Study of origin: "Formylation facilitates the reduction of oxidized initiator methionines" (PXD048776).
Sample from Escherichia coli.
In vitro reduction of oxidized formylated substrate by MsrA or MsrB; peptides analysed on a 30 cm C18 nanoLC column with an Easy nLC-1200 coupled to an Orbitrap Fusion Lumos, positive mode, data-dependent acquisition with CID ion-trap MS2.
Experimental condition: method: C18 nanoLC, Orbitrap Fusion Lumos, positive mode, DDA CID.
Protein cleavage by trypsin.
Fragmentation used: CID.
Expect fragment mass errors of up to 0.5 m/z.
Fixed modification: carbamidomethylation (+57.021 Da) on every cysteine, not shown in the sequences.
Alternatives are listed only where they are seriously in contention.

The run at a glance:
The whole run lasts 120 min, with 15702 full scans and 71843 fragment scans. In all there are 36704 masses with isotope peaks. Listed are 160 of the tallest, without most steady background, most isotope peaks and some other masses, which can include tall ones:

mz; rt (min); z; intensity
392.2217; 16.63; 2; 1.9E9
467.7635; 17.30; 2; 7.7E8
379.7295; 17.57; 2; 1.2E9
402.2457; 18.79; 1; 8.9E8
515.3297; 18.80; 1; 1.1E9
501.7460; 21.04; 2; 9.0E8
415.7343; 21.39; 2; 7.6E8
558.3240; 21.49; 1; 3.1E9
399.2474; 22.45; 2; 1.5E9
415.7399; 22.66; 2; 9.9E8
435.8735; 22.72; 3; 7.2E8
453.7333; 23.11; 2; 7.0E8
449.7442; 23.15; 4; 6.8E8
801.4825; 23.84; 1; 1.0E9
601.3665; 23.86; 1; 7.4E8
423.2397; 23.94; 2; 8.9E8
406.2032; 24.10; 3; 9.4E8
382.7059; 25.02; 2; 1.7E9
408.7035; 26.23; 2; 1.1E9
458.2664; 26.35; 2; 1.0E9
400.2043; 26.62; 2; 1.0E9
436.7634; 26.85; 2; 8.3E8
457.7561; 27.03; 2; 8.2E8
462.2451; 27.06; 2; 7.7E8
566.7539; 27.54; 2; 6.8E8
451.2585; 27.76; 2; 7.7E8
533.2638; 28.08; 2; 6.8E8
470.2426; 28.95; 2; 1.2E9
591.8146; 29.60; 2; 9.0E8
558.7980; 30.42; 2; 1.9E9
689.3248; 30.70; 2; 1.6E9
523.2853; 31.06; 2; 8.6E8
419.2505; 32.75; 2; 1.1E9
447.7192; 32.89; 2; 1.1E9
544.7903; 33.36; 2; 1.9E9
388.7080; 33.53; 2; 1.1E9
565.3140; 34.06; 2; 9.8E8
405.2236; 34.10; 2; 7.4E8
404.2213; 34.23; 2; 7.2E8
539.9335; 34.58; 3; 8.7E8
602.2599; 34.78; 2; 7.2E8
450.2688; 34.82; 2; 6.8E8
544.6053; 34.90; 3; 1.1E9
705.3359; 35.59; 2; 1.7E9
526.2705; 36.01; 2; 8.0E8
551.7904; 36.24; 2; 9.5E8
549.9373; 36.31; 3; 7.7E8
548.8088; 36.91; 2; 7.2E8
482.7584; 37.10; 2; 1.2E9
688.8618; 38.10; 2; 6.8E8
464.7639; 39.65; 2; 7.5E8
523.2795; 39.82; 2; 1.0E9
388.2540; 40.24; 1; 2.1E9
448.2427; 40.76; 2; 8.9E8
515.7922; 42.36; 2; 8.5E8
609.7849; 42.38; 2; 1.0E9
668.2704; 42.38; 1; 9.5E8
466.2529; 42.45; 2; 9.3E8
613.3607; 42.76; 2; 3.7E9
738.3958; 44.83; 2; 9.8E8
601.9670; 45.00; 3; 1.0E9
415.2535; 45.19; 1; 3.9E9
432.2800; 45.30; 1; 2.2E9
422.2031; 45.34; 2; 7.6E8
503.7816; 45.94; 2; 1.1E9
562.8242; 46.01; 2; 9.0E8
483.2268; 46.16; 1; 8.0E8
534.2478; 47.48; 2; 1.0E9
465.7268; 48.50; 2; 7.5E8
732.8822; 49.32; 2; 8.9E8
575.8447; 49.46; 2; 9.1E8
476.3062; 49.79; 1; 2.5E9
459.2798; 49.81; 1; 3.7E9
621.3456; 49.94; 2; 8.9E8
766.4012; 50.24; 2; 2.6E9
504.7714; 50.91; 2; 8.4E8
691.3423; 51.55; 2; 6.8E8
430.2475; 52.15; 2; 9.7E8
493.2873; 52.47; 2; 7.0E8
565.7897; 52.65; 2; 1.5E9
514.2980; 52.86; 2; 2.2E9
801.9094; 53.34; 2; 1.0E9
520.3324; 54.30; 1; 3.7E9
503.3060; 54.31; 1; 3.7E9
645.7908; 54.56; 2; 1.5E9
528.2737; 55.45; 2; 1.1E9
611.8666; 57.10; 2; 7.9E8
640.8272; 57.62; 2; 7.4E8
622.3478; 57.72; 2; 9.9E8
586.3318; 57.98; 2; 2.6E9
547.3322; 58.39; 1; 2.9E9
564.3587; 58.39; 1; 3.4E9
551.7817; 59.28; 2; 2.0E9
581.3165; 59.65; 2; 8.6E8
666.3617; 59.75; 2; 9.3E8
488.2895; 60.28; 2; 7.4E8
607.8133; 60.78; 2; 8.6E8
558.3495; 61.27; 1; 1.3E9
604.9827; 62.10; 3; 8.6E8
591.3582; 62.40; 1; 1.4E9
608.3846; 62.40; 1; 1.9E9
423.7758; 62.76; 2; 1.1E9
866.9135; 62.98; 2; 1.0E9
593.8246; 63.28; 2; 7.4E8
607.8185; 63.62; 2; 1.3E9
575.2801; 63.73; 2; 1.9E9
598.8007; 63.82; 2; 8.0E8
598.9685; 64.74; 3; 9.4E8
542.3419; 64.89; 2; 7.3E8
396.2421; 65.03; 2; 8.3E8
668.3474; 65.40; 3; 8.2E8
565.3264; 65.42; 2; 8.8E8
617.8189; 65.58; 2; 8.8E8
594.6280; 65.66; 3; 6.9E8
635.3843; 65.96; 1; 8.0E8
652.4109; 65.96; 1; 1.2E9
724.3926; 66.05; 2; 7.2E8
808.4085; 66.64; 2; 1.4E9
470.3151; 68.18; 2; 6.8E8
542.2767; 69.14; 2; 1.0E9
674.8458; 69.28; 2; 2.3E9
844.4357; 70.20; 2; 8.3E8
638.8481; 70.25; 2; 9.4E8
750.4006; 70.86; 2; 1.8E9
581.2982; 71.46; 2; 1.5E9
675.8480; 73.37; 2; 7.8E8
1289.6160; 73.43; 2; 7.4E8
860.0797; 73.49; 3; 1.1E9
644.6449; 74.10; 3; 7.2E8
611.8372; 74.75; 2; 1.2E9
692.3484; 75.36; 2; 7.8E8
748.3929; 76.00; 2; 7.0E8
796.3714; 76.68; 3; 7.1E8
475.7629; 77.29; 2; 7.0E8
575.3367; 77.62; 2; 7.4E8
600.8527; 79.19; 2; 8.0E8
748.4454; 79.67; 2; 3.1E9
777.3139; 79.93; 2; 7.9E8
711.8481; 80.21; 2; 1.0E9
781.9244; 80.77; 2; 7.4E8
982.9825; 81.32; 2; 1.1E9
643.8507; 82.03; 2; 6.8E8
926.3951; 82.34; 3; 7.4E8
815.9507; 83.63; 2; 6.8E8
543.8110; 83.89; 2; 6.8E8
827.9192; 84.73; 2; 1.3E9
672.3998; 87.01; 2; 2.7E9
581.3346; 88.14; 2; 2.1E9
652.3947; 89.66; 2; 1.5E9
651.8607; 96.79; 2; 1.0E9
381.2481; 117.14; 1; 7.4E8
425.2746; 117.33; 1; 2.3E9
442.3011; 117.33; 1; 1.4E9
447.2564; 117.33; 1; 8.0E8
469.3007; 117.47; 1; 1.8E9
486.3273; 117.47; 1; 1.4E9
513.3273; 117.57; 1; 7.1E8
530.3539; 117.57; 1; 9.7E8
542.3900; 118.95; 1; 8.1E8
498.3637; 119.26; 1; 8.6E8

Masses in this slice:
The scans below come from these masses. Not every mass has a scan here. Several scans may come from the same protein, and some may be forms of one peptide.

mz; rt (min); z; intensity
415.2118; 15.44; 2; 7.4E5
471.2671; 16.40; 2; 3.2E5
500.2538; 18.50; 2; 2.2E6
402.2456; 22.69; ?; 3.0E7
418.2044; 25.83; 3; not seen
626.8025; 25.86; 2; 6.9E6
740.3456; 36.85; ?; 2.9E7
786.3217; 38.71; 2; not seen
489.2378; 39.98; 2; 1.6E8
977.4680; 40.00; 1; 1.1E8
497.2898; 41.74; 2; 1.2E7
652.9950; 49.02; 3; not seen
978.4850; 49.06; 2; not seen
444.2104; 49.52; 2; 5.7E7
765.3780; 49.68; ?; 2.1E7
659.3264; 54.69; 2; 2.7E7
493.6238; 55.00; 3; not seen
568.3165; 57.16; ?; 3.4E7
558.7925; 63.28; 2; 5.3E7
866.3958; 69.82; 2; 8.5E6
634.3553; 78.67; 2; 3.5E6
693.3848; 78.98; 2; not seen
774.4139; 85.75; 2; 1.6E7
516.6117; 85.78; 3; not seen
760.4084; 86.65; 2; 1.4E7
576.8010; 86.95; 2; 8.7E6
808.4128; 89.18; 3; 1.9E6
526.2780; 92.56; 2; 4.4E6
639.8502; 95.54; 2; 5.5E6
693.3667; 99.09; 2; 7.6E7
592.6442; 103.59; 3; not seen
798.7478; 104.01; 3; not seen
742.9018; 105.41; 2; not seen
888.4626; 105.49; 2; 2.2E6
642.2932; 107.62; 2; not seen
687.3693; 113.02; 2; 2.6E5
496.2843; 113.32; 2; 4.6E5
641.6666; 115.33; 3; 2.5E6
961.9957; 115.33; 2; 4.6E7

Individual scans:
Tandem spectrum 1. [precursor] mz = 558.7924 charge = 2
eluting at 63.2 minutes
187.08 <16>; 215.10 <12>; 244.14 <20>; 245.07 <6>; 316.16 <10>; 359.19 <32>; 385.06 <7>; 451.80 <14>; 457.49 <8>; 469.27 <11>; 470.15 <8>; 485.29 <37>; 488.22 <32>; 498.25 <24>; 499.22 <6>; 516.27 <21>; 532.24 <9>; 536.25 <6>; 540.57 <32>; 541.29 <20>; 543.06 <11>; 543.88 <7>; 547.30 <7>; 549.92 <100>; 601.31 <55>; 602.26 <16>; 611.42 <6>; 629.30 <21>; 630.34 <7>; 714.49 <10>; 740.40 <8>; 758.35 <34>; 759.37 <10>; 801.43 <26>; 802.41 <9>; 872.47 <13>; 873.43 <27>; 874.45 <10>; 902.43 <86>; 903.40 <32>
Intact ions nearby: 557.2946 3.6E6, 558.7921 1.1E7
Proposed sequence: DVTSLLEDPK
Probability correct: 0.99
Peak labels:
mz,ion
549.92,parent-H2O++
902.43,y8+
601.31,y5+
758.35,b7+
359.19,y3+
903.40,y8+ iso1
488.22,y4+
873.43,b8+
801.43,y7+
498.25,b5-H2O+
516.27,b5+
629.30,b6+
244.14,y2+
602.26,y5+ iso1
187.08,a2+
451.80,y8++
215.10,b2+
759.37,b7+ iso1
714.49,y6+
874.45,b8+ iso1
316.16,b3+
802.41,y7+ iso1
740.40,b7-H2O+
385.06,b4-H2O+
630.34,b6+ iso1
499.22,b5-H2O+ iso1
611.42,b6-H2O+

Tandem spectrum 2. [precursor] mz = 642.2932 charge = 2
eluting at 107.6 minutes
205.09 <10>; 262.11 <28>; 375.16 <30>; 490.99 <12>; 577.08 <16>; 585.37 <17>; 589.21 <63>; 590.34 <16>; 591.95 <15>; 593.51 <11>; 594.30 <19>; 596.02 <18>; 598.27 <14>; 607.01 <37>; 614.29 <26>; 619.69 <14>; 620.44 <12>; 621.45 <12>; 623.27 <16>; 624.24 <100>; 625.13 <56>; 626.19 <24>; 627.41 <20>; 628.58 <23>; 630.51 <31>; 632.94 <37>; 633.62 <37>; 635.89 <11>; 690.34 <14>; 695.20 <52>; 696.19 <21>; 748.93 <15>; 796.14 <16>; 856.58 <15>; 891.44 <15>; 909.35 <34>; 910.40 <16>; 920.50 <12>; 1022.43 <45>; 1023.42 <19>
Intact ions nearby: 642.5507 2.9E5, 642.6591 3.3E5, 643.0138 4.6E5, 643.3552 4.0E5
Proposed sequence: DTFDDTTILGW
Probability correct: 0.99
Peak labels:
mz,ion
589.21,y5+
695.20,b6+
1022.43,b9+
633.62,parent-H2O++
909.35,b8+
375.16,y3+
262.11,y2+
696.19,b6+ iso1
1023.42,b9+ iso1
594.30,b5+
590.34,y5+ iso1
796.14,b7+
910.40,b8+ iso1
891.44,b8-H2O+
690.34,y6+
920.50,y8+
205.09,y1+

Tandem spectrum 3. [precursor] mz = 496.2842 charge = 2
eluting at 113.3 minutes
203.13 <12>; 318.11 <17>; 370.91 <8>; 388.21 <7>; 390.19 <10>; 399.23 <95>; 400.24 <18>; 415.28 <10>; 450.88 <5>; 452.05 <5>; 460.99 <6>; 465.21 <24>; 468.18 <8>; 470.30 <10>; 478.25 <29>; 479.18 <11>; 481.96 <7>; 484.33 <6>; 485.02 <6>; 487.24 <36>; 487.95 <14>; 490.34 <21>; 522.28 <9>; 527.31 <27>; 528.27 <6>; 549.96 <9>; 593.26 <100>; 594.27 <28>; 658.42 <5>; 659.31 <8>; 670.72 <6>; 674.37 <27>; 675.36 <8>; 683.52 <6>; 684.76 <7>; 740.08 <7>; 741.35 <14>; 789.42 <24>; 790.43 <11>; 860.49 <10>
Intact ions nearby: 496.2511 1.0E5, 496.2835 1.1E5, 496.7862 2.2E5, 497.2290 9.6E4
Proposed sequence: GFLFGAPVAL
Probability correct: 0.99
Peak labels:
mz,ion
593.26,b6+
399.23,y4+
487.24,parent-H2O++
594.27,b6+ iso1
527.31,y6+
674.37,y7+
789.42,b8+
465.21,b4+
400.24,y4+ iso1
318.11,b3+
203.13,y2+
790.43,b8+ iso1
860.49,b9+
470.30,y5+
522.28,b5+
675.36,y7+ iso1
528.27,y6+ iso1

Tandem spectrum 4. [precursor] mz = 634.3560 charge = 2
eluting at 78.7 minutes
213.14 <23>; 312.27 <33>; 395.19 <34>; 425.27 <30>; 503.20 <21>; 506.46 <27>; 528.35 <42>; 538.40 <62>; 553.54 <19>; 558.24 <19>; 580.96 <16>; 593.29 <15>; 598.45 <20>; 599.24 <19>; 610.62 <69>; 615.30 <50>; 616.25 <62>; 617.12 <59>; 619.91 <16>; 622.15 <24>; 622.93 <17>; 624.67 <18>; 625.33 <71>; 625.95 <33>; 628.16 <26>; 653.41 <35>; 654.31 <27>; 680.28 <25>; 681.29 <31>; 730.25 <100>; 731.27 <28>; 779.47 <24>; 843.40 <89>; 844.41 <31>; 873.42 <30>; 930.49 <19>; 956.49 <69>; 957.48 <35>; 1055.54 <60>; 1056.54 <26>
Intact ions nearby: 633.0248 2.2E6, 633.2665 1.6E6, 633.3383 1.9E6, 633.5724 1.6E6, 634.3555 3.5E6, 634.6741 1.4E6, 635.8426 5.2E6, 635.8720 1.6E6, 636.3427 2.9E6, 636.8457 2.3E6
Proposed sequence: VLVILDGYGYR
Probability correct: 0.99
Peak labels:
mz,ion
730.25,y6+
843.40,y7+
625.33,parent-H2O++
956.49,y8+
538.40,b5+
1055.54,y9+
615.30,y5+
528.35,y9++
957.48,y8+ iso1
653.41,b6+
395.19,y3+
312.27,b3+
844.41,y7+ iso1
425.27,b4+
873.42,b8+
731.27,y6+ iso1
1056.54,y9+ iso1
213.14,b2+
930.49,b9+
558.24,y4+

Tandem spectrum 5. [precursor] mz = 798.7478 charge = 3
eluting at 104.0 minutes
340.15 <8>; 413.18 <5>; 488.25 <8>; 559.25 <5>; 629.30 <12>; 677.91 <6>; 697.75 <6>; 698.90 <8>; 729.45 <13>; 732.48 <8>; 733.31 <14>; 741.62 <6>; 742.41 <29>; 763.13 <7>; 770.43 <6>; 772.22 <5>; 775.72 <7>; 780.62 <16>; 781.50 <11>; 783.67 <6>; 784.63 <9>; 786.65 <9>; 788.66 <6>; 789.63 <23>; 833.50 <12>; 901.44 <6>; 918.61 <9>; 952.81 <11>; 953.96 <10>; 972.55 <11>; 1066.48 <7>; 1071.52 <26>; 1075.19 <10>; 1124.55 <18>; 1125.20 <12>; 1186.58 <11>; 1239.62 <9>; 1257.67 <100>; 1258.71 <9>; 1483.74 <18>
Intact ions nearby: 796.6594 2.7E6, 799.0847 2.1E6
Proposed sequence: VVMM(+31.99)PLEASSLM(+15.99)GSIAGIAELVK
Probability correct: 0.15
Close rivals: VVM(+31.99)MPLEASSLM(+15.99)GSIAGIAELVK, probability 0.15; VVM(+31.99)M(+15.99)PLEASSLMGSIAGIAELVK, probability 0.10
Positional isomers that this scan does not fully resolve.
Peak labels (first sequence):
mz,ion
1124.55,b22++
729.45,y7+
833.50,b16++
972.55,b9-H2O+
1186.58,y12-H2O+
1075.19,b21++
918.61,b18++
732.48,b14-H2O++
488.25,y4+
741.62,b14++
697.75,b13++
559.25,y5+

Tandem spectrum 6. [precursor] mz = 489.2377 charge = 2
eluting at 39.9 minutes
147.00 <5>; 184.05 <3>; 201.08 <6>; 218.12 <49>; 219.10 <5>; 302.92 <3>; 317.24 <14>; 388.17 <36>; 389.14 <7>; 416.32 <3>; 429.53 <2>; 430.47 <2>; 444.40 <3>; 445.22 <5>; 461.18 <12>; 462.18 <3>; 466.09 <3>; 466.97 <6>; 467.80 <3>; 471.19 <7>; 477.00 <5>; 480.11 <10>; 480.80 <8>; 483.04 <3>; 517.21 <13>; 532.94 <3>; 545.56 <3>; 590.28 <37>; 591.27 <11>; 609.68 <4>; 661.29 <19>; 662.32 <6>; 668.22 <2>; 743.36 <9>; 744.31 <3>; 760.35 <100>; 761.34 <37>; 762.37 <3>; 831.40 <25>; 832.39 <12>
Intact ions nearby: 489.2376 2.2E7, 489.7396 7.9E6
Proposed sequence: AQNFEAVAQ
Probability correct: 0.99
Peak labels:
mz,ion
760.35,b7+
218.12,y2+
590.28,b5+
761.34,b7+ iso1
388.17,y4+
831.40,b8+
661.29,b6+
317.24,y3+
517.21,y5+
461.18,b4+
832.39,b8+ iso1
591.27,b5+ iso1
480.11,parent-H2O++
743.36,b7-NH3+
389.14,y4+ iso1
662.32,b6+ iso1
201.08,y2-NH3+
147.00,y1+
744.31,b7-NH3+ iso1
462.18,b4+ iso1

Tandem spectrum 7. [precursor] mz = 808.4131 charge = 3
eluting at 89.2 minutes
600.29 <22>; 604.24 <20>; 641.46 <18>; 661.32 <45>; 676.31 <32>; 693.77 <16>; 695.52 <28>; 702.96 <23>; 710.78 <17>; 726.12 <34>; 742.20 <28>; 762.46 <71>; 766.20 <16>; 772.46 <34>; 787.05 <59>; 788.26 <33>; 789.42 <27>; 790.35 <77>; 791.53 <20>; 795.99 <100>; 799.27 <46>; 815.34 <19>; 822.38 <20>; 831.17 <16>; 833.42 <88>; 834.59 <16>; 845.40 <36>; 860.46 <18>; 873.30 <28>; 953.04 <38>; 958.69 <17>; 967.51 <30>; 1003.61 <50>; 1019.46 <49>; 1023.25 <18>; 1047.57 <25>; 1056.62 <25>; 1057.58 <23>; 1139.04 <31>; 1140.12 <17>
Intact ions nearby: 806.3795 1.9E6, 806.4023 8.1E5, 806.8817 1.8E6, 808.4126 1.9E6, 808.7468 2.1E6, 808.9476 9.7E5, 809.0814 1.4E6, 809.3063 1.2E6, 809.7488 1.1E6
Proposed sequence: FKETDLVTIGNDAWATGNPVFK
Probability correct: 0.90
Peak labels:
mz,ion
795.99,y15++ or b14++
833.42,y8+ or b7+
762.46,y7+
787.05,b14-H2O++ or y15-H2O++
1019.46,y9+
661.32,y6+
845.40,y16++
1139.04,b21++ or y21++
967.51,b18++
1056.62,b20-H2O++
1047.57,b9+
702.96,b13++
604.24,y5+ or b5-NH3+
822.38,b15-H2O++
815.34,b7-H2O+ or y8-H2O+

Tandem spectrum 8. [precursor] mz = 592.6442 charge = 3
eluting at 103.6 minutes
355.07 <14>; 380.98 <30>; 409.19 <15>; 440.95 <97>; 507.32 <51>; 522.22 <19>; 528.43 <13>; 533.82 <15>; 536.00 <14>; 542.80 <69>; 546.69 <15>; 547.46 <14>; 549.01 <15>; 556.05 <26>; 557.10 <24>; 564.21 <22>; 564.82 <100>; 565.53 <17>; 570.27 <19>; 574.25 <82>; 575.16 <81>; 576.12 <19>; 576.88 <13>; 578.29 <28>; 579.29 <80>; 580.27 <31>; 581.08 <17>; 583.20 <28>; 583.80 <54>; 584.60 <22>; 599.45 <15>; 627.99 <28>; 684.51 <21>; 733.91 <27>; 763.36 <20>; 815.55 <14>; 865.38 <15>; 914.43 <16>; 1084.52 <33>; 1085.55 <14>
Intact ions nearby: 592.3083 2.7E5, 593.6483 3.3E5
Proposed sequence: DAGINTDNIVALGLVYQ
Probability correct: 0.90
Peak labels:
mz,ion
579.29,y5+
542.80,b11++
507.32,b10++
1084.52,b11+
580.27,y5+ iso1
627.99,b13++
733.91,b15++
684.51,b14++
763.36,y7+
522.22,y4+
914.43,b9+
409.19,y3+
533.82,b11-H2O++
599.45,b12++
815.55,b16++
1085.55,b11+ iso1

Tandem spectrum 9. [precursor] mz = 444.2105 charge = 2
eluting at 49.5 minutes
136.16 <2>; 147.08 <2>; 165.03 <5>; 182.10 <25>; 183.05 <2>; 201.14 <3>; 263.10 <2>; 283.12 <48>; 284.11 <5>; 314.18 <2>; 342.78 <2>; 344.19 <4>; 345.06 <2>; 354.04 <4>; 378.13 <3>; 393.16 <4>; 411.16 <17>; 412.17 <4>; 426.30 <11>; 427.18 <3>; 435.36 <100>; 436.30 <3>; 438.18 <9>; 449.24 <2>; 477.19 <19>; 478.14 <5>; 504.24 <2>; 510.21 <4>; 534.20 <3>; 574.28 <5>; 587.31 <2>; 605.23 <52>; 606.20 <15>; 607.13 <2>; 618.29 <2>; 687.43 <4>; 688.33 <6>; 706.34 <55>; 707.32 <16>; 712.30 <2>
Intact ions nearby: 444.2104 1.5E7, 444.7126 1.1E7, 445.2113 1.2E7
Proposed sequence: YVDVGATY
Probability correct: 0.99
Peak labels:
mz,ion
435.36,parent-H2O++
706.34,b7+
605.23,b6+
283.12,y2+
182.10,y1+
477.19,b4+
411.16,y4+
707.32,b7+ iso1
606.20,b6+ iso1
688.33,b7-H2O+
165.03,y1-NH3+
478.14,b4+ iso1
393.16,y4-H2O+
412.17,y4+ iso1
354.04,y3+
510.21,y5+
534.20,b5+
378.13,b3+
449.24,a4+
263.10,b2+

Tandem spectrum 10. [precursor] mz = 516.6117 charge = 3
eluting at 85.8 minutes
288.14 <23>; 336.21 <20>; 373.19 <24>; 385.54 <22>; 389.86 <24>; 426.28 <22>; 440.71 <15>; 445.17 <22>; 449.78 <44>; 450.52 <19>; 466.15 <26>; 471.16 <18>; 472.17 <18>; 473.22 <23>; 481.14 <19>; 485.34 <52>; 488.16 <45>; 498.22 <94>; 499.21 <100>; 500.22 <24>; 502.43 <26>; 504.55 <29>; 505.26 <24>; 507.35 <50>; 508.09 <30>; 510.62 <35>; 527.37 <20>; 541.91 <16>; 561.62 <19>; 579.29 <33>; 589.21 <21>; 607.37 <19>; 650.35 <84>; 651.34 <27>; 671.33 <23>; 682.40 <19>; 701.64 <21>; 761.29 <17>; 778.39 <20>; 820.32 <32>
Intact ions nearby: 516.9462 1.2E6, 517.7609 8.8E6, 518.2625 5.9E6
Proposed sequence: LAQLTGWQAIDGFK
Probability correct: 0.99
Peak labels:
mz,ion
650.35,y6+
485.34,b9++
449.78,b8++
510.62,parent-H2O+++
579.29,y5+
651.34,y6+ iso1
466.15,y4+
389.86,y7++
426.28,b4+
701.64,b13++
527.37,b5+
778.39,y7+
682.40,y12++
561.62,y10++
541.91,b10++

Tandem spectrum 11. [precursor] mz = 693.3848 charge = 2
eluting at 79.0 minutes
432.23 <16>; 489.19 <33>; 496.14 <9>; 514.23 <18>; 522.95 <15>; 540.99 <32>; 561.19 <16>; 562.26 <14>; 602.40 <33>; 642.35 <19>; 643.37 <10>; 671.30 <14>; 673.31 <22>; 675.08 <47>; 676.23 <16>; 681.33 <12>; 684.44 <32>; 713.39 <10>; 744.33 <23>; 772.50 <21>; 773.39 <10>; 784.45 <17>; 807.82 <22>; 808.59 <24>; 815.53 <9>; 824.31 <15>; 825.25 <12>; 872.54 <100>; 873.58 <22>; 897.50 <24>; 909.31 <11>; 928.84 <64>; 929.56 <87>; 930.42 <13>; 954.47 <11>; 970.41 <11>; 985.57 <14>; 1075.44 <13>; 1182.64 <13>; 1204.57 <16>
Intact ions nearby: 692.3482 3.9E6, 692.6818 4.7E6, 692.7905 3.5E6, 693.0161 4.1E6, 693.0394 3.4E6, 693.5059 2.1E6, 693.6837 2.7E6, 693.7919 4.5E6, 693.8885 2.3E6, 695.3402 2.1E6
Proposed sequence: TDALLGAAALGDIGK
Probability correct: 0.99
Peak labels:
mz,ion
872.54,y10+
602.40,y6+
489.19,y5+
684.44,parent-H2O++
540.99,y12-H2O++
897.50,b10+
744.33,y8+
873.58,y10+ iso1
673.31,y7+
642.35,b7+
514.23,b5+
784.45,b9+
432.23,y4+
985.57,y11+
1182.64,b13+
954.47,b11+
643.37,b7+ iso1
713.39,b8+
496.14,b5-H2O+
815.53,y9+

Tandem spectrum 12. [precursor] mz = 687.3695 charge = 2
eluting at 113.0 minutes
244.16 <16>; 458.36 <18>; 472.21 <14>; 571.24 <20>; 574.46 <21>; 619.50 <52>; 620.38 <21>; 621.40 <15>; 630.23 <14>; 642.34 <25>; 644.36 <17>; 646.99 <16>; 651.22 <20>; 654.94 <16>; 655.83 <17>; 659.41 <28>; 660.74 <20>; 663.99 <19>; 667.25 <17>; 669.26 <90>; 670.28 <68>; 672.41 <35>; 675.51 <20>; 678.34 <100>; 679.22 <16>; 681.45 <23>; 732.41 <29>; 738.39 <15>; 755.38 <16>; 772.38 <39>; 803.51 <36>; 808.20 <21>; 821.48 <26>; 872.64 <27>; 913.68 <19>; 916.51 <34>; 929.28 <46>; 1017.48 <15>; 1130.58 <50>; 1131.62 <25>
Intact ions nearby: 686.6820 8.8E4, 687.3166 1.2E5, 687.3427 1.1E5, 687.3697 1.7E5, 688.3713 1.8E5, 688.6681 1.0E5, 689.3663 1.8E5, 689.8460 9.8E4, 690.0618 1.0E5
Proposed sequence: DDNLLALFDIPK
Probability correct: 0.99
Peak labels:
mz,ion
678.34,parent-H2O++
619.50,y5+
1130.58,b10+
803.51,y7+
916.51,y8+
732.41,y6+
642.34,b6+
1131.62,b10+ iso1
620.38,y5+ iso1
571.24,b5+
244.16,y2+
755.38,b7+
738.39,b7-NH3+
1017.48,b9+
472.21,y4+

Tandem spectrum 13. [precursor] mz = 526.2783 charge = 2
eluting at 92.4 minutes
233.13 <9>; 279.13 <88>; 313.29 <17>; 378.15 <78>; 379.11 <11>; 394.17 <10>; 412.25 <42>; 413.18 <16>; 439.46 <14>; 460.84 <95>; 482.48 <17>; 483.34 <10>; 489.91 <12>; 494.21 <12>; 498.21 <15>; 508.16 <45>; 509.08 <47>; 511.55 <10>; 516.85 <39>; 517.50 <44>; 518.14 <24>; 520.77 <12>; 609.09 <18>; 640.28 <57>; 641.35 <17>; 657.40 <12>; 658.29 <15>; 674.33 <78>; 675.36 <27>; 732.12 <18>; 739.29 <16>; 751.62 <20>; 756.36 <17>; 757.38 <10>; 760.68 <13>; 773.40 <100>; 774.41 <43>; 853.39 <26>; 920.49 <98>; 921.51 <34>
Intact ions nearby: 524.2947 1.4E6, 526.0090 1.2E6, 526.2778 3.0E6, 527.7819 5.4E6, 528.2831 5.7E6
Proposed sequence: VVNVDFVM(+15.99)L
Probability correct: 0.99
Peak labels:
mz,ion
773.40,b7+
920.49,b8+
279.13,y2+
674.33,b6+
378.15,y3+
640.28,y5+
517.50,parent-H2O++
774.41,b7+ iso1
412.25,b4+
921.51,b8+ iso1
675.36,b6+ iso1
853.39,y7+
641.35,y5+ iso1
756.36,b7-NH3+
313.29,b3+
739.29,y6+
413.18,b4+ iso1
657.40,b6-NH3+
379.11,y3+ iso1
394.17,b4-H2O+
757.38,b7-NH3+ iso1

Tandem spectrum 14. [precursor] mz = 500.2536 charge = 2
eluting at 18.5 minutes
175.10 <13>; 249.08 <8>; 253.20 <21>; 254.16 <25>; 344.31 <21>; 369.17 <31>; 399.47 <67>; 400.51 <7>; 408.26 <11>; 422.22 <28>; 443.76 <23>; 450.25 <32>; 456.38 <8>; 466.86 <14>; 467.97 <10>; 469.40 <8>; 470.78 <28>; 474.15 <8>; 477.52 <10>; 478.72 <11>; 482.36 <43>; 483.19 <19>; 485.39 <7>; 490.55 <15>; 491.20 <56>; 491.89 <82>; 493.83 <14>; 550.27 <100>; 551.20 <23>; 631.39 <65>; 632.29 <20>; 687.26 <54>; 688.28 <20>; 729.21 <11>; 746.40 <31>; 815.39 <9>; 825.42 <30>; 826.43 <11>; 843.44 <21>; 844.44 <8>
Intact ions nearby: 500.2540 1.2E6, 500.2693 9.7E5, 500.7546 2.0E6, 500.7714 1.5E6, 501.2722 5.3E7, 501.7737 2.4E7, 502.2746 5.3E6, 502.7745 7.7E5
Proposed sequence: LAQHPYDR
Probability correct: 0.99
Peak labels:
mz,ion
550.27,y4+
491.20,parent-H2O++
687.26,y5+
450.25,b4+
825.42,b7+
551.20,y4+ iso1
443.76,y7++
344.31,y5++
688.28,y5+ iso1
175.10,y1+
408.26,y6++
826.43,b7+ iso1
815.39,y6+

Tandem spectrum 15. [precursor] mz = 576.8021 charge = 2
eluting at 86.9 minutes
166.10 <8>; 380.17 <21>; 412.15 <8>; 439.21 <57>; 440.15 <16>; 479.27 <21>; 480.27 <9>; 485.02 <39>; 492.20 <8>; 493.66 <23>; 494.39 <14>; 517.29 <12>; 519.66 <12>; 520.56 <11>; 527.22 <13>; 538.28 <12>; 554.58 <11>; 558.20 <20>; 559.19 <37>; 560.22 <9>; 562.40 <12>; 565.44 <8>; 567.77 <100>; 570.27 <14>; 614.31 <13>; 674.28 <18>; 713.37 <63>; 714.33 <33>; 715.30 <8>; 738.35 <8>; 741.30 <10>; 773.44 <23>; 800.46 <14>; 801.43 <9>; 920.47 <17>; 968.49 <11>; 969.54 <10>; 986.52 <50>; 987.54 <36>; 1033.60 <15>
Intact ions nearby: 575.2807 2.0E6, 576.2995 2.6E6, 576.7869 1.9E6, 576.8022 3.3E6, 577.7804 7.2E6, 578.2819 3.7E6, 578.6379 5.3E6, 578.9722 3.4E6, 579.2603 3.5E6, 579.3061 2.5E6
Relative to scan 13, this peptide measures about 101.05 Da heavier. Shared peaks include scan 13's b4+, b6+, b7+ and b8+. Shifted by that mass: scan 13's y2+ to 380.17 (y3+ here), y3+ to 479.27 (y4+ here), y5+ to 741.30 (y6+ here).
Proposed sequence: VVNVDFVM(+15.99)LT
Probability correct: 0.99
Peak labels:
mz,ion
567.77,parent-H2O++
773.44,b7+
479.27,y4+
380.17,y3+
674.28,b6+
920.47,b8+
1033.60,b9+
527.22,b5+
741.30,y6+
480.27,y4+ iso1
412.15,b4+

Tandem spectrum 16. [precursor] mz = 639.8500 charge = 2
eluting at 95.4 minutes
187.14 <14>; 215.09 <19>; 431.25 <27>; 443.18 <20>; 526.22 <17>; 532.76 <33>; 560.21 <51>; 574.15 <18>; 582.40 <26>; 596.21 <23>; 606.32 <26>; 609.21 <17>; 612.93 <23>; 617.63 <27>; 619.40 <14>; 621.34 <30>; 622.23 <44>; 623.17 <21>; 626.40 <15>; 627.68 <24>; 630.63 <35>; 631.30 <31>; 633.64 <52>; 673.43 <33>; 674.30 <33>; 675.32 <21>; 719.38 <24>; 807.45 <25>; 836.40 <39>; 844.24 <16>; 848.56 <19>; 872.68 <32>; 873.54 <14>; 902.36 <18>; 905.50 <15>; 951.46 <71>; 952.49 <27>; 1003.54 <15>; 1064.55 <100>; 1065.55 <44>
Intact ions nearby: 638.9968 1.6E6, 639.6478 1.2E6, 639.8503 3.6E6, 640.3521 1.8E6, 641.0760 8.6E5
Proposed sequence: TLLDYIEGNIK
Probability correct: 0.99
Peak labels:
mz,ion
1064.55,y9+
951.46,y8+
560.21,y5+
1065.55,y9+ iso1
836.40,y7+
630.63,parent-H2O++
673.43,y6+
532.76,y9++
952.49,y8+ iso1
431.25,y4+
606.32,b5+
719.38,b6+
443.18,b4+
848.56,b7+
215.09,b2+
905.50,b8+
187.14,a2+

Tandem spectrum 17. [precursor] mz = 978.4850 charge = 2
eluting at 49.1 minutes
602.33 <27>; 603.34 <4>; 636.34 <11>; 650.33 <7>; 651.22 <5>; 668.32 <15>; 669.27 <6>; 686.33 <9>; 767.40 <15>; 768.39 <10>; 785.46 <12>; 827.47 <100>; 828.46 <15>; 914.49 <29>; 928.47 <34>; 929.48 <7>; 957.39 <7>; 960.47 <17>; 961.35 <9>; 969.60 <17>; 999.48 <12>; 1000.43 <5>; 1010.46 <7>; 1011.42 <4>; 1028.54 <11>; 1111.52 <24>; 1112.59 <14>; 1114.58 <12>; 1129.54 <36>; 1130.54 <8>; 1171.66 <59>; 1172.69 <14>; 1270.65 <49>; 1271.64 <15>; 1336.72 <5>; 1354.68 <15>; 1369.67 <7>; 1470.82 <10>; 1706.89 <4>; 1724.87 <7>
Proposed sequence: EENITVVGDATPQPSSVGR
Probability correct: 0.99
Peak labels:
mz,ion
827.47,y8+
1171.66,y12+
1270.65,y13+
1129.54,b11+
928.47,y9+
602.33,y6+
1111.52,b11-H2O+
969.60,parent-H2O++
668.32,b6-H2O+
1271.64,y13+ iso1
1354.68,b13+
828.46,y8+ iso1
767.40,b7-H2O+
1172.69,y12+ iso1
785.46,b7+
999.48,y10+
1114.58,y11+
1028.54,b10+
1470.82,y15+
686.33,b6+
1130.54,b11+ iso1
1369.67,y14+
957.39,b9+
1724.87,b17+
1010.46,b10-H2O+
1336.72,b13-H2O+
1000.43,y10+ iso1
1706.89,b17-H2O+
603.34,y6+ iso1

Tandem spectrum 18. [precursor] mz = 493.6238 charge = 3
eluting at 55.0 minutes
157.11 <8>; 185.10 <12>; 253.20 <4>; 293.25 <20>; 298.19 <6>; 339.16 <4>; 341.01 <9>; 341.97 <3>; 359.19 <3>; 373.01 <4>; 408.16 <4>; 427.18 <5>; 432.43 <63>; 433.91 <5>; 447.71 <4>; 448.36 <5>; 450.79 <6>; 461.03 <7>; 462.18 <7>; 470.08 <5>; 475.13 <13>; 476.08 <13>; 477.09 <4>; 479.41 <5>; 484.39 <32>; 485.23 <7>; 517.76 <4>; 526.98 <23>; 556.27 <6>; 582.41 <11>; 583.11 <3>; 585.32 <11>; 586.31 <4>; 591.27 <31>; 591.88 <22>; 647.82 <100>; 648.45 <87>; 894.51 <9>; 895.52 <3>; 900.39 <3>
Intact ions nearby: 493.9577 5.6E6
Proposed sequence: ALLEEKPLPEAIR
Probability correct: 0.99
Peak labels:
mz,ion
647.82,y11++
432.43,y11+++
591.27,y10++
526.98,y9++
293.25,y5++
185.10,b2+
585.32,y5+
582.41,y10-H2O++
894.51,b8+
341.01,y6-H2O++ or y6-NH3++
462.18,y8++
298.19,b3+
556.27,b5+
427.18,b4+
447.71,b8++
517.76,y9-H2O++
586.31,y5+ iso1
359.19,y3+
895.52,b8+ iso1

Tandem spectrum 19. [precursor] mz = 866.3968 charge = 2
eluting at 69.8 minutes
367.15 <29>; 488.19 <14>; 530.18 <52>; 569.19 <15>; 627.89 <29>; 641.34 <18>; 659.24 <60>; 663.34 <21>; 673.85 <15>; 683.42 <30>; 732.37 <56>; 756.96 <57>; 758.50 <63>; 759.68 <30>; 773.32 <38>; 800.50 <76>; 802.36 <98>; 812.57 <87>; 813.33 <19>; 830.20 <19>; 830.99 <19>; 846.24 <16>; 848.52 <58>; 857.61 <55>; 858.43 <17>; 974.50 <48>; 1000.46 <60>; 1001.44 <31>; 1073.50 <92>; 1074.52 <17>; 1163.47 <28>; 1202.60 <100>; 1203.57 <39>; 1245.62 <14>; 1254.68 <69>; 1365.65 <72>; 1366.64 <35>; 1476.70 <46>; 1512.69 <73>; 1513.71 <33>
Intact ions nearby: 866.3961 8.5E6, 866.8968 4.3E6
Proposed sequence: LAAPSEYNQVEYFSN
Probability correct: 0.99
Peak labels:
mz,ion
1202.60,b11+
1073.50,b10+
1512.69,b13+
1365.65,b12+
758.50,y6+
659.24,y5+
1000.46,y8+
732.37,b7+
857.61,parent-H2O++
530.18,y4+
974.50,b9+
1476.70,y12+
1203.57,b11+ iso1
1366.64,b12+ iso1
1513.71,b13+ iso1
1001.44,y8+ iso1
759.68,y6+ iso1
367.15,y3+
1163.47,y9+
641.34,y5-H2O+
1074.52,b10+ iso1
569.19,b6+

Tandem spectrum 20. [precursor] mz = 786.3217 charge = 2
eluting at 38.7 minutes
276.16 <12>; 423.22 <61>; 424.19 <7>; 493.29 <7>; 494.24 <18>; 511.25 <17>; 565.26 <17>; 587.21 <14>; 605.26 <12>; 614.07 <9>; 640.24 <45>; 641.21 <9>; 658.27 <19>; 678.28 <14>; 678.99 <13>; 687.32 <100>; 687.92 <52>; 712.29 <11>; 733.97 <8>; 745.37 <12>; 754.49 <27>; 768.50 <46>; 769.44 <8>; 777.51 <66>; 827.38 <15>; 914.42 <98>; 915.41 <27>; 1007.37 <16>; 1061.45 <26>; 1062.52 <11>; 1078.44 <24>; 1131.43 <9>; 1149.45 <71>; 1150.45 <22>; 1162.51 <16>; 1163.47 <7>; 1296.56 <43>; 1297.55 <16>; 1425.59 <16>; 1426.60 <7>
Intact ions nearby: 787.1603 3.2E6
Proposed sequence: (-17.03)-QSPNTM(+15.99)SDM(+15.99)AAFEK
Probability correct: 0.99
Peak labels:
mz,ion
687.32,y12++
914.42,y8+
1149.45,b11+
777.51,parent-H2O++
423.22,y3+
640.24,b6-H2O+
1296.56,b12+
915.41,y8+ iso1
1061.45,y9+
1078.44,b10+
1150.45,b11+ iso1
658.27,b6+
494.24,y4+ or b5-NH3+
511.25,b5+
565.26,y5+
1425.59,b13+
1162.51,y10+
1007.37,b9+
1297.55,b12+ iso1
827.38,y7+
678.28,y12-H2O++
276.16,y2+
745.37,b7+
1062.52,y9+ iso1
712.29,y6+
1131.43,b11-H2O+
1163.47,y10+ iso1
424.19,y3+ iso1
493.29,b5-H2O+
1426.60,b13+ iso1

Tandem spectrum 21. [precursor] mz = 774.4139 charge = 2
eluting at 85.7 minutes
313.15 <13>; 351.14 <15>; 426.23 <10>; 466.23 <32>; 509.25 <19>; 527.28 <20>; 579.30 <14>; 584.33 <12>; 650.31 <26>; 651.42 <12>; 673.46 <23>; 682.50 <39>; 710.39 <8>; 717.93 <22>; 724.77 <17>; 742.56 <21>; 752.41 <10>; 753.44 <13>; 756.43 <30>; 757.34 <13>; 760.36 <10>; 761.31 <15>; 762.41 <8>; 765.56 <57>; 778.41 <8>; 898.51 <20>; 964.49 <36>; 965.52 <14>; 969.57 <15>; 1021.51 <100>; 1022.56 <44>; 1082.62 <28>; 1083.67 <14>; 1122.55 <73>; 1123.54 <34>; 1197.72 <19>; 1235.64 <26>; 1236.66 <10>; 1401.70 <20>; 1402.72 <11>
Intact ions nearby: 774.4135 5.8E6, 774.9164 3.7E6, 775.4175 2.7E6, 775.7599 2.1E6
Same neutral mass as scan 10, at another charge and at about the same time. The peaks in common include that scan's b4+, b5+, y4+, y5+, y6+, y7+ and y12++.
Proposed sequence: LAQLTGWQAIDGFK
Probability correct: 0.99
Peak labels:
mz,ion
1021.51,y9+
1122.55,y10+
765.56,parent-H2O++
1022.56,y9+ iso1
682.50,y12++
964.49,y8+
1123.54,y10+ iso1
466.23,y4+
1082.62,b10+
650.31,y6+
1235.64,y11+
673.46,y12-H2O++
717.93,y13++
1401.70,b13+
527.28,b5+
898.51,b8+
1197.72,b11+
509.25,b5-H2O+
351.14,y3+
969.57,b9+
761.31,y7-NH3+
579.30,y5+
965.52,y8+ iso1
1083.67,b10+ iso1
313.15,b3+
753.44,b7-NH3+
584.33,b6+
651.42,y6+ iso1
1402.72,b13+ iso1
752.41,b7-H2O+
760.36,y7-H2O+
426.23,b4+
778.41,y7+
762.41,y7-NH3+ iso1

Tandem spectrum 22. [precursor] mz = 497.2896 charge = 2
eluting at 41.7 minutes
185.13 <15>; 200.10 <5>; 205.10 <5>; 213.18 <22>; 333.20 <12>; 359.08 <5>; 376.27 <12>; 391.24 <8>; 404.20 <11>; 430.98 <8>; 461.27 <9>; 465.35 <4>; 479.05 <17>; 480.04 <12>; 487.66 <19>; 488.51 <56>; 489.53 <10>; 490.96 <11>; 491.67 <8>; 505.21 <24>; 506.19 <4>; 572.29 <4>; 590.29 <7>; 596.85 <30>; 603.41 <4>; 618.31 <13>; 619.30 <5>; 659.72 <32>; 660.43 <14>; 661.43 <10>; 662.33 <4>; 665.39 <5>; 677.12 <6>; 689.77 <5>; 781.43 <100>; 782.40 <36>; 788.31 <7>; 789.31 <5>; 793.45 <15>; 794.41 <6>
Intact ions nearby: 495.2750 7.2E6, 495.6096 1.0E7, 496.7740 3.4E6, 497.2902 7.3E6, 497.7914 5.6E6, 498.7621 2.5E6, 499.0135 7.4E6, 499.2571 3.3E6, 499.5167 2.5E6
Proposed sequence: IVYITAGTR
Probability correct: 0.99
Peak labels:
mz,ion
781.43,y7+
488.51,parent-H2O++
782.40,y7+ iso1
505.21,y5+
213.18,b2+
185.13,a2+
618.31,y6+
376.27,b3+
333.20,y3+
404.20,y4+
661.43,b6+
461.27,a4+
391.24,y7++
590.29,b5+
619.30,y6+ iso1
662.33,b6+ iso1
572.29,b5-H2O+
506.19,y5+ iso1

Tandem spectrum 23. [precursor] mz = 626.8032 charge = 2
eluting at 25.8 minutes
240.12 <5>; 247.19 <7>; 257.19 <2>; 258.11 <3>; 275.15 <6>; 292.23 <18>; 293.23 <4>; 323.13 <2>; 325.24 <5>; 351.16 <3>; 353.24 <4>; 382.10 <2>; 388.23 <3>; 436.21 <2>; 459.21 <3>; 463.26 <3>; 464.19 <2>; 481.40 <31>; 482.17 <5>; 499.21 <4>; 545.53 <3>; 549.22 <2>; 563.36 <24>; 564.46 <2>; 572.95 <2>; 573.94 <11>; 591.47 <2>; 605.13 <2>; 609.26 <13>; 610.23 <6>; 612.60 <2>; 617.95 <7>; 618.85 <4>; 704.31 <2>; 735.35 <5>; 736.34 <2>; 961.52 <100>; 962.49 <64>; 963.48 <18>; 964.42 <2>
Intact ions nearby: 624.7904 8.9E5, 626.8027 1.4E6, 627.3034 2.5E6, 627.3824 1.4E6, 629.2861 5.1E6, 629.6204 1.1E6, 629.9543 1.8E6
Proposed sequence: YKPEGELCTR
Probability correct: 0.99
Peak labels:
mz,ion
961.52,y8+
962.49,y8+ iso1
481.40,y8++
292.23,b2+
617.95,parent-H2O++
275.15,b2-NH3+
735.35,y6+
545.53,y9++
258.11,y2-H2O+
736.34,y6+ iso1
549.22,y4+
436.21,y3+
704.31,b6+

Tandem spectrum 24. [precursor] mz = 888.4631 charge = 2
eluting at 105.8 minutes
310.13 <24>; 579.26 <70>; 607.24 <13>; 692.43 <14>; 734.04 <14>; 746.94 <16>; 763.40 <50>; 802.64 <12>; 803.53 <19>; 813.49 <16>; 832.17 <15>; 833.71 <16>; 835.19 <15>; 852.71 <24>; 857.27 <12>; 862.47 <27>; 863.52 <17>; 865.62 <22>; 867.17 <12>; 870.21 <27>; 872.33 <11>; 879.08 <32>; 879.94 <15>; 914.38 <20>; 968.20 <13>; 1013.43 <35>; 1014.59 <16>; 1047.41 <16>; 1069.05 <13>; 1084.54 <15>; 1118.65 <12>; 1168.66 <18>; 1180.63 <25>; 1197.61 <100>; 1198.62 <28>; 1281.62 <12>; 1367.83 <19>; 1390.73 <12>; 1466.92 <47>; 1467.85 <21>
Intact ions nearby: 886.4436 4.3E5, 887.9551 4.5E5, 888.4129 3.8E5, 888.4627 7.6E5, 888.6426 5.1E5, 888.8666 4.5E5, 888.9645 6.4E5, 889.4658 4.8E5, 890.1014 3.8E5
Same neutral mass as scan 8, at another charge, but 2 min later. Recurring here: scan 8's b9+, b11+, y5+ and y7+.
Proposed sequence: DAGINTDNIVALGLVYQ
Probability correct: 0.90
Peak labels:
mz,ion
1197.61,b12+
579.26,y5+
763.40,y7+
1466.92,b15+
1013.43,b10+
879.08,parent-H2O++
1198.62,b12+ iso1
862.47,y8+
1180.63,b12-NH3+
310.13,y2+
1467.85,b15+ iso1
914.38,b9+
1367.83,b14+
863.52,y8+ iso1
1014.59,b10+ iso1
1084.54,b11+
692.43,y6+

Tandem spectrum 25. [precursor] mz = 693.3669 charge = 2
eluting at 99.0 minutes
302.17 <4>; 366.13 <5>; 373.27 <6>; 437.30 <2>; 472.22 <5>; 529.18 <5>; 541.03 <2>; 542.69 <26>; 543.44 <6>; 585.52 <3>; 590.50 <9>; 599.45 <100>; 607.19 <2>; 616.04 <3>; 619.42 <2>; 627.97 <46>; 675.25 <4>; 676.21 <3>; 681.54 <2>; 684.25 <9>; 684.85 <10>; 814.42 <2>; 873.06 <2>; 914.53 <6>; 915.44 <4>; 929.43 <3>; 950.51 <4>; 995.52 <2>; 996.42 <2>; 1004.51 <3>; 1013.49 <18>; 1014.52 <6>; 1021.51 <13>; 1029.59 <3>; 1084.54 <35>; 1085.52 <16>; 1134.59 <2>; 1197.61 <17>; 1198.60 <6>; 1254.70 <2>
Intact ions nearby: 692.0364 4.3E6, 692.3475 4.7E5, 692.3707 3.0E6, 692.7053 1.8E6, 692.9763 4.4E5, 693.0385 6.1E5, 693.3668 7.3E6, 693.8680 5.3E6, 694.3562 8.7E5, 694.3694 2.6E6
Against scan 8, this peptide measures about 390.19 Da lighter. Shared peaks include that scan's b9+ and b11+. Shifted by that mass: scan 8's y7+ to 373.27 (y4+ here).
Proposed sequence: DAGINTDNIVALGL
Probability correct: 0.99
Peak labels:
mz,ion
1084.54,b11+
1013.49,b10+
1197.61,b12+
1085.52,b11+ iso1
684.25,parent-H2O++
914.53,b9+
1198.60,b12+ iso1
373.27,y4+
1014.52,b10+ iso1
472.22,y5+
302.17,y3+
1029.59,y10+
585.52,y6+
1254.70,b13+
814.42,y8+
995.52,b10-H2O+

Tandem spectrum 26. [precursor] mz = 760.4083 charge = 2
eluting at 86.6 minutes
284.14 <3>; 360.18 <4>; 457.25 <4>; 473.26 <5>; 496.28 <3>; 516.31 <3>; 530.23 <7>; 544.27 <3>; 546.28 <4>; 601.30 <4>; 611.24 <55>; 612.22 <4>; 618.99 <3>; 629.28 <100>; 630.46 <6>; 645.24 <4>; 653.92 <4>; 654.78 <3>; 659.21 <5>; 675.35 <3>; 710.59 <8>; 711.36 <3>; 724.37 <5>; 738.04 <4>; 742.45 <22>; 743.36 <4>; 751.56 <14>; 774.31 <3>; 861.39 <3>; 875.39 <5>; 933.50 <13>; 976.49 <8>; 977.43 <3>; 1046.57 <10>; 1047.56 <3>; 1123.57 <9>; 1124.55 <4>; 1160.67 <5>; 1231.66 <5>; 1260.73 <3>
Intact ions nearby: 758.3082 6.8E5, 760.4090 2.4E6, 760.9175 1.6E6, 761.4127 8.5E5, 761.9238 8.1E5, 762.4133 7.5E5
Proposed sequence: GLLLFTTDGELANR
Probability correct: 0.99
Peak labels:
mz,ion
751.56,parent-H2O++
1123.57,y10+
976.49,y9+
875.39,y8+
1231.66,b12+
473.26,y4+
1160.67,b11+
659.21,y6+
645.24,b6+
360.18,y3+
1124.55,y10+ iso1
1047.56,b10+
861.39,b8+
774.31,y7+
544.27,b5+
618.99,y11++
977.43,y9+ iso1
675.35,y12++
516.31,a5+
284.14,b3+

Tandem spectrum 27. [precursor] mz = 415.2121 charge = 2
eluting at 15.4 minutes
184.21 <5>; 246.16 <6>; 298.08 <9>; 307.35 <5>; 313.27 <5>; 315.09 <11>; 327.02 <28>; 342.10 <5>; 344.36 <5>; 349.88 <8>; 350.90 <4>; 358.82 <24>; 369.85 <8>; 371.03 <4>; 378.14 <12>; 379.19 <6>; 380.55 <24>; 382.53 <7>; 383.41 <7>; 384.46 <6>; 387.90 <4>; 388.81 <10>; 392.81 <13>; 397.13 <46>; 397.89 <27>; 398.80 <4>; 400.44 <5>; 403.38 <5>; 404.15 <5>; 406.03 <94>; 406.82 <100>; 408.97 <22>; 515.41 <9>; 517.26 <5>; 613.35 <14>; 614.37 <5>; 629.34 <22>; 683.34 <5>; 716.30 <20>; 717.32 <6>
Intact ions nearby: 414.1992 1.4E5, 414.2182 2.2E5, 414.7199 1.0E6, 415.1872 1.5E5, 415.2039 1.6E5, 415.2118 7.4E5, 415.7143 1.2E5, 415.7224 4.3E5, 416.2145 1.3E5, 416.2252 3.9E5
Proposed sequence: ISNHSSGK
Probability correct: 0.99
Peak labels:
mz,ion
406.03,parent-H2O++
358.82,y7++
629.34,y6+
716.30,y7+
378.14,y4+
315.09,b3+
298.08,b3-NH3+
515.41,y5+
717.32,y7+ iso1
683.34,b7+

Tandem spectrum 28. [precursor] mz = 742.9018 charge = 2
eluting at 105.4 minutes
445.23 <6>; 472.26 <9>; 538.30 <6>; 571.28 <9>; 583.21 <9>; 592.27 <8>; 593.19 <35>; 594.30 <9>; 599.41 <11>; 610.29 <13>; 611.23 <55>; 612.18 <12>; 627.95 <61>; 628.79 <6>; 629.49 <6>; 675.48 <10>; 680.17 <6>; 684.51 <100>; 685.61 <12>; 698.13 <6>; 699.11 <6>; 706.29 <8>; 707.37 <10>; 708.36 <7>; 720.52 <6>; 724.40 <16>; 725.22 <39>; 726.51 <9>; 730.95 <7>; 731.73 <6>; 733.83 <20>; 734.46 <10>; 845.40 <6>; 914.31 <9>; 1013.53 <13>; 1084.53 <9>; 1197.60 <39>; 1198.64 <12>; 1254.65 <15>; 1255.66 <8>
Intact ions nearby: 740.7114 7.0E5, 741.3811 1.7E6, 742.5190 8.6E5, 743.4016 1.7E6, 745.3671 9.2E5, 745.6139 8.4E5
Compared with scan 25, this peptide measures about 99.07 Da heavier. Recurring here: that scan's b9+, b10+, b11+, b12+ and b13+. Moved by the same mass: that scan's y4+ to 472.26 (y5+ here), y5+ to 571.28 (y6+ here), y6+ to 684.51 (y7+ here).
Proposed sequence: DAGINTDNIVALGLV
Probability correct: 0.85
Peak labels:
mz,ion
684.51,y7+
1197.60,b12+
733.83,parent-H2O++
1254.65,b13+
1013.53,b10+
685.61,y7+ iso1
1198.64,b12+ iso1
1084.53,b11+
571.28,y6+
914.31,b9+
472.26,y5+
1255.66,b13+ iso1

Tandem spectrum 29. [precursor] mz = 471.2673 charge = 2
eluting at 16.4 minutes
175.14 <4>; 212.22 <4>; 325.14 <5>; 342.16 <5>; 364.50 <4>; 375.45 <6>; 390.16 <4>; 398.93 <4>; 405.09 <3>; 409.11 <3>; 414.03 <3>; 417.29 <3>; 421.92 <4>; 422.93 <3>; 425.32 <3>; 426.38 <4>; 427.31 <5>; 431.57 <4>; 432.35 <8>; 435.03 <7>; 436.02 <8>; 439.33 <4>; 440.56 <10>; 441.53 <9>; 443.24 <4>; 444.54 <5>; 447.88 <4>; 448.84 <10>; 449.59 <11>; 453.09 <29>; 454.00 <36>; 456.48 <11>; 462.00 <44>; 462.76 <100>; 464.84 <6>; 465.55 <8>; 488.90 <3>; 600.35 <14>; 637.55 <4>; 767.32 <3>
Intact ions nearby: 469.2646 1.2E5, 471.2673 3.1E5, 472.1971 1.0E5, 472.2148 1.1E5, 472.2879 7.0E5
Proposed sequence: QGRPINTR
Probability correct: 0.90
Peak labels:
mz,ion
462.00,parent-H2O++
600.35,y5+
325.14,b3-NH3+
342.16,b3+
390.16,y3+
439.33,b4+
175.14,y1+
767.32,b7+

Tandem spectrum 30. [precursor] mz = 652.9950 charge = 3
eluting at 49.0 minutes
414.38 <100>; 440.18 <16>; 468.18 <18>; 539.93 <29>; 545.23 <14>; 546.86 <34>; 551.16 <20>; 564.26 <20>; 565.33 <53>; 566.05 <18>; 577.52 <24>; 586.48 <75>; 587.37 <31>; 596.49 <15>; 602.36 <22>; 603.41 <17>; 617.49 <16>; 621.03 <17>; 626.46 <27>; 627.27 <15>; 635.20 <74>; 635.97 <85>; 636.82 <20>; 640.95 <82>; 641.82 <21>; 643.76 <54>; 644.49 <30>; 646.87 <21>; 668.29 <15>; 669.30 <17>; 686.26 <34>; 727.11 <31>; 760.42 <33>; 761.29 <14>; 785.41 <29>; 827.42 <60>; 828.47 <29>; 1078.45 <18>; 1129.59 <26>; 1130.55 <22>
Proposed sequence: EENITVVGDATPQPSSVGR at M+1
Probability correct: 0.90
Peak labels:
mz,ion
414.38,y8++
635.97,y13++
586.48,y12++
827.42,y8+
565.33,b11++
686.26,b6+
785.41,b7+
828.47,y8+ iso1
1129.59,b11+
577.52,y12-H2O++
602.36,y6+
1130.55,b11+ iso1
646.87,parent-H2O+++
468.18,b4-H2O+
668.29,b6-H2O+

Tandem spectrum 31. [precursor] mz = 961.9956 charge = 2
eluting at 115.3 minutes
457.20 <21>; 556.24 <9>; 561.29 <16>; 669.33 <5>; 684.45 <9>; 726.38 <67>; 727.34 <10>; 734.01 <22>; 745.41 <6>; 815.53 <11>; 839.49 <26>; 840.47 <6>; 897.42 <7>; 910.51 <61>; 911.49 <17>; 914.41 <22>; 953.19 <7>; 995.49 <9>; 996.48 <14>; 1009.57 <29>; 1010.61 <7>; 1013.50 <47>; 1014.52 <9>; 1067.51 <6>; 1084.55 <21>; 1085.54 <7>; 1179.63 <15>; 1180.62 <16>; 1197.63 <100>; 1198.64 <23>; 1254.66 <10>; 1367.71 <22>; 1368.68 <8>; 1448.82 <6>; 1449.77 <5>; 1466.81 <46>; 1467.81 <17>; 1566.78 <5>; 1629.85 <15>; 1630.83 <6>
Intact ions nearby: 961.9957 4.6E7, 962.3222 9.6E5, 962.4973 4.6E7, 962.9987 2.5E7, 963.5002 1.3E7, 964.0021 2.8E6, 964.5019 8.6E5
Relative to scan 24, the neutral mass is about 147.06 Da heavier. Recurring here: scan 24's b9+, b10+, b11+, b12+, b14+ and b15+. Moved by the same mass: scan 24's y2+ to 457.20 (y3+ here), y5+ to 726.38 (y6+ here), y6+ to 839.49 (y7+ here), y7+ to 910.51 (y8+ here), y8+ to 1009.57 (y9+ here).
Proposed sequence: DAGINTDNIVALGLVYQF
Probability correct: 0.99
Peak labels:
mz,ion
1197.63,b12+
726.38,y6+
910.51,y8+
1013.50,b10+
1466.81,b15+
1009.57,y9+
839.49,y7+
1198.64,b12+ iso1
1367.71,b14+
914.41,b9+
457.20,y3+
1084.55,b11+
1467.81,b15+ iso1
911.49,y8+ iso1
1180.62,b12-NH3+
1179.63,b12-H2O+
1629.85,b16+
996.48,b10-NH3+
727.34,y6+ iso1
1254.66,b13+
995.49,b10-H2O+
556.24,y4+
1014.52,b10+ iso1
1368.68,b14+ iso1
897.42,b9-NH3+
953.19,parent-H2O++
1085.54,b11+ iso1
1010.61,y9+ iso1
1067.51,b11-NH3+
840.47,y7+ iso1
1630.83,b16+ iso1
1448.82,b15-H2O+
1566.78,y14+

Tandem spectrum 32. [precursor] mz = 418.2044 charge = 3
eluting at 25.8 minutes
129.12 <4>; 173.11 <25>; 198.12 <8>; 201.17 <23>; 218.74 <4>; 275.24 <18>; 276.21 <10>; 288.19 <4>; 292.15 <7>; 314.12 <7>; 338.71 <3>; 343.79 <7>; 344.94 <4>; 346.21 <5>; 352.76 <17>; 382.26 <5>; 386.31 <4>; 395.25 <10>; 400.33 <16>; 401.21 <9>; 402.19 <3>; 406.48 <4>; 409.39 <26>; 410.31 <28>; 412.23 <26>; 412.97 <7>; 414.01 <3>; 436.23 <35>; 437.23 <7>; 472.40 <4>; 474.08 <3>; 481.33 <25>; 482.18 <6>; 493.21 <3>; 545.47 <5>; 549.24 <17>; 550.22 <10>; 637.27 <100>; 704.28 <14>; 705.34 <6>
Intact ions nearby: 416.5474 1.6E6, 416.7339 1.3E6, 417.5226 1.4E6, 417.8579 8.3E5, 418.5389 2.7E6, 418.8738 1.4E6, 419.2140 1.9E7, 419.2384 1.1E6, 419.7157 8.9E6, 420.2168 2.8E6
Same neutral mass as scan 23, at another charge and at about the same time. Shared peaks include scan 23's b2+, b6+, y3+, y4+, y8++ and y9++.
Proposed sequence: YKPEGELCTR
Probability correct: 0.99
Peak labels:
mz,ion
436.23,y3+
409.39,b7++
412.23,parent-H2O+++
481.33,y8++
275.24,y4++
549.24,y4+
352.76,b6++
400.33,b7-H2O++
704.28,b6+
292.15,b2+
437.23,y3+ iso1
705.34,b6+ iso1
545.47,y9++
288.19,b5++
218.74,y3++

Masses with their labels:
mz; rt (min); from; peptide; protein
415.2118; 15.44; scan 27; ISNHSSGK; coaBC
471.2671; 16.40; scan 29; QGRPINTR; ynaE (or a close relative)
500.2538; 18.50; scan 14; LAQHPYDR; helD
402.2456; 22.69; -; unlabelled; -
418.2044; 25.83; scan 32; YKPEGELCTR; rluB
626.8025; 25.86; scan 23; YKPEGELCTR; rluB
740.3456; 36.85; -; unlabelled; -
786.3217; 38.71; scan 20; (-17.03)-QSPNTM(+15.99)SDM(+15.99)AAFEK; cyoA
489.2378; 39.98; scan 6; AQNFEAVAQ; ompC (or a close relative)
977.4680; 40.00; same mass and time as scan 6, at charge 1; AQNFEAVAQ; ompC (or a close relative)
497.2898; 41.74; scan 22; IVYITAGTR; srlE
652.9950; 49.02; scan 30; EENITVVGDATPQPSSVGR at M+1; srlE
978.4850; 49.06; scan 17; EENITVVGDATPQPSSVGR; srlE
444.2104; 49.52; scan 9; YVDVGATY; ompC (or a close relative)
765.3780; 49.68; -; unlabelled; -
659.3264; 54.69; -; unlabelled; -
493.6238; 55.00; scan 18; ALLEEKPLPEAIR; rbsK
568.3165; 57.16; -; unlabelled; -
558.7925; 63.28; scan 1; DVTSLLEDPK; apt
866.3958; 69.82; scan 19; LAAPSEYNQVEYFSN; cyoA
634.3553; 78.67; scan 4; VLVILDGYGYR; gpmI
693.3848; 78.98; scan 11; TDALLGAAALGDIGK; ispF
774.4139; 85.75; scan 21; LAQLTGWQAIDGFK; srlE
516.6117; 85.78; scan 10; LAQLTGWQAIDGFK; srlE
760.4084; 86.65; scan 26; GLLLFTTDGELANR; rluB
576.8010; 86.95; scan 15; VVNVDFVM(+15.99)LT; gpmI
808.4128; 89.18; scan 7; FKETDLVTIGNDAWATGNPVFK; dacA
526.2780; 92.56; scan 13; VVNVDFVM(+15.99)L; gpmI
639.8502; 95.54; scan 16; TLLDYIEGNIK; ynaE (or a close relative)
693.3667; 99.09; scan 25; DAGINTDNIVALGL; ompC
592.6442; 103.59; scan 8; DAGINTDNIVALGLVYQ; ompC
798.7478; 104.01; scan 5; VVMM(+31.99)PLEASSLM(+15.99)GSIAGIAELVK (only a guess); qmcA, if the peptide is right
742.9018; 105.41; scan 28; DAGINTDNIVALGLV; ompC
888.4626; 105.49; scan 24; DAGINTDNIVALGLVYQ; ompC
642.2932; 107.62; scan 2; DTFDDTTILGW; gss
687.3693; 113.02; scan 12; DDNLLALFDIPK; gss
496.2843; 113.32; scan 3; GFLFGAPVAL; apt
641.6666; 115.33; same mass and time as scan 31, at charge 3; DAGINTDNIVALGLVYQF; ompC
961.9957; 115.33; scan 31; DAGINTDNIVALGLVYQF; ompC

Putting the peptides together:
- Scans 1 and 3: 2 peptides of Adenine phosphoribosyltransferase (apt, Q8XD48). These scans cover residues 30-39 and 67-76 of its 183 residues.
- Scans 2 and 12: 2 peptides of Bifunctional glutathionylspermidine synthetase/amidase (gss, P0AES0). These scans cover residues 178-188 and 284-295 of its 619 residues.
- Scans 4, 13 and 15: 3 peptides of 2,3-bisphosphoglycerate-independent phosphoglycerate mutase (gpmI, Q8XDE9). These scans cover residues 9-19 and 287-296 of its 514 residues.
- Scans 6, 8, 9, 24, 25, 28 and 31: 6 peptides of Outer membrane porin C (ompC, P06996). These scans cover residues 277-285, 318-325 and 350-367 of its 367 residues. 2 of the peptides could also come from a close relative.
- Scans 10, 17, 21, 22 and 30: 3 peptides of PTS system glucitol/sorbitol-specific EIIB component (srlE, P56580). These scans cover residues 27-35, 42-55 and 114-132 of its 319 residues.
- Scans 16 and 29: 2 peptides of Uncharacterized protein YnaE (ynaE, P76073). These scans cover residues 31-49 of its 77 residues. Each could also come from a close relative.
- Scans 19 and 20: 2 peptides of Cytochrome bo(3) ubiquinol oxidase subunit 2 (cyoA, P0ABJ1). These scans cover residues 240-268 of its 315 residues.
- Scans 23, 26 and 32: 2 peptides of Ribosomal large subunit pseudouridine synthase B (rluB, Q8X4Q8). These scans cover residues 73-82 and 115-128 of its 290 residues.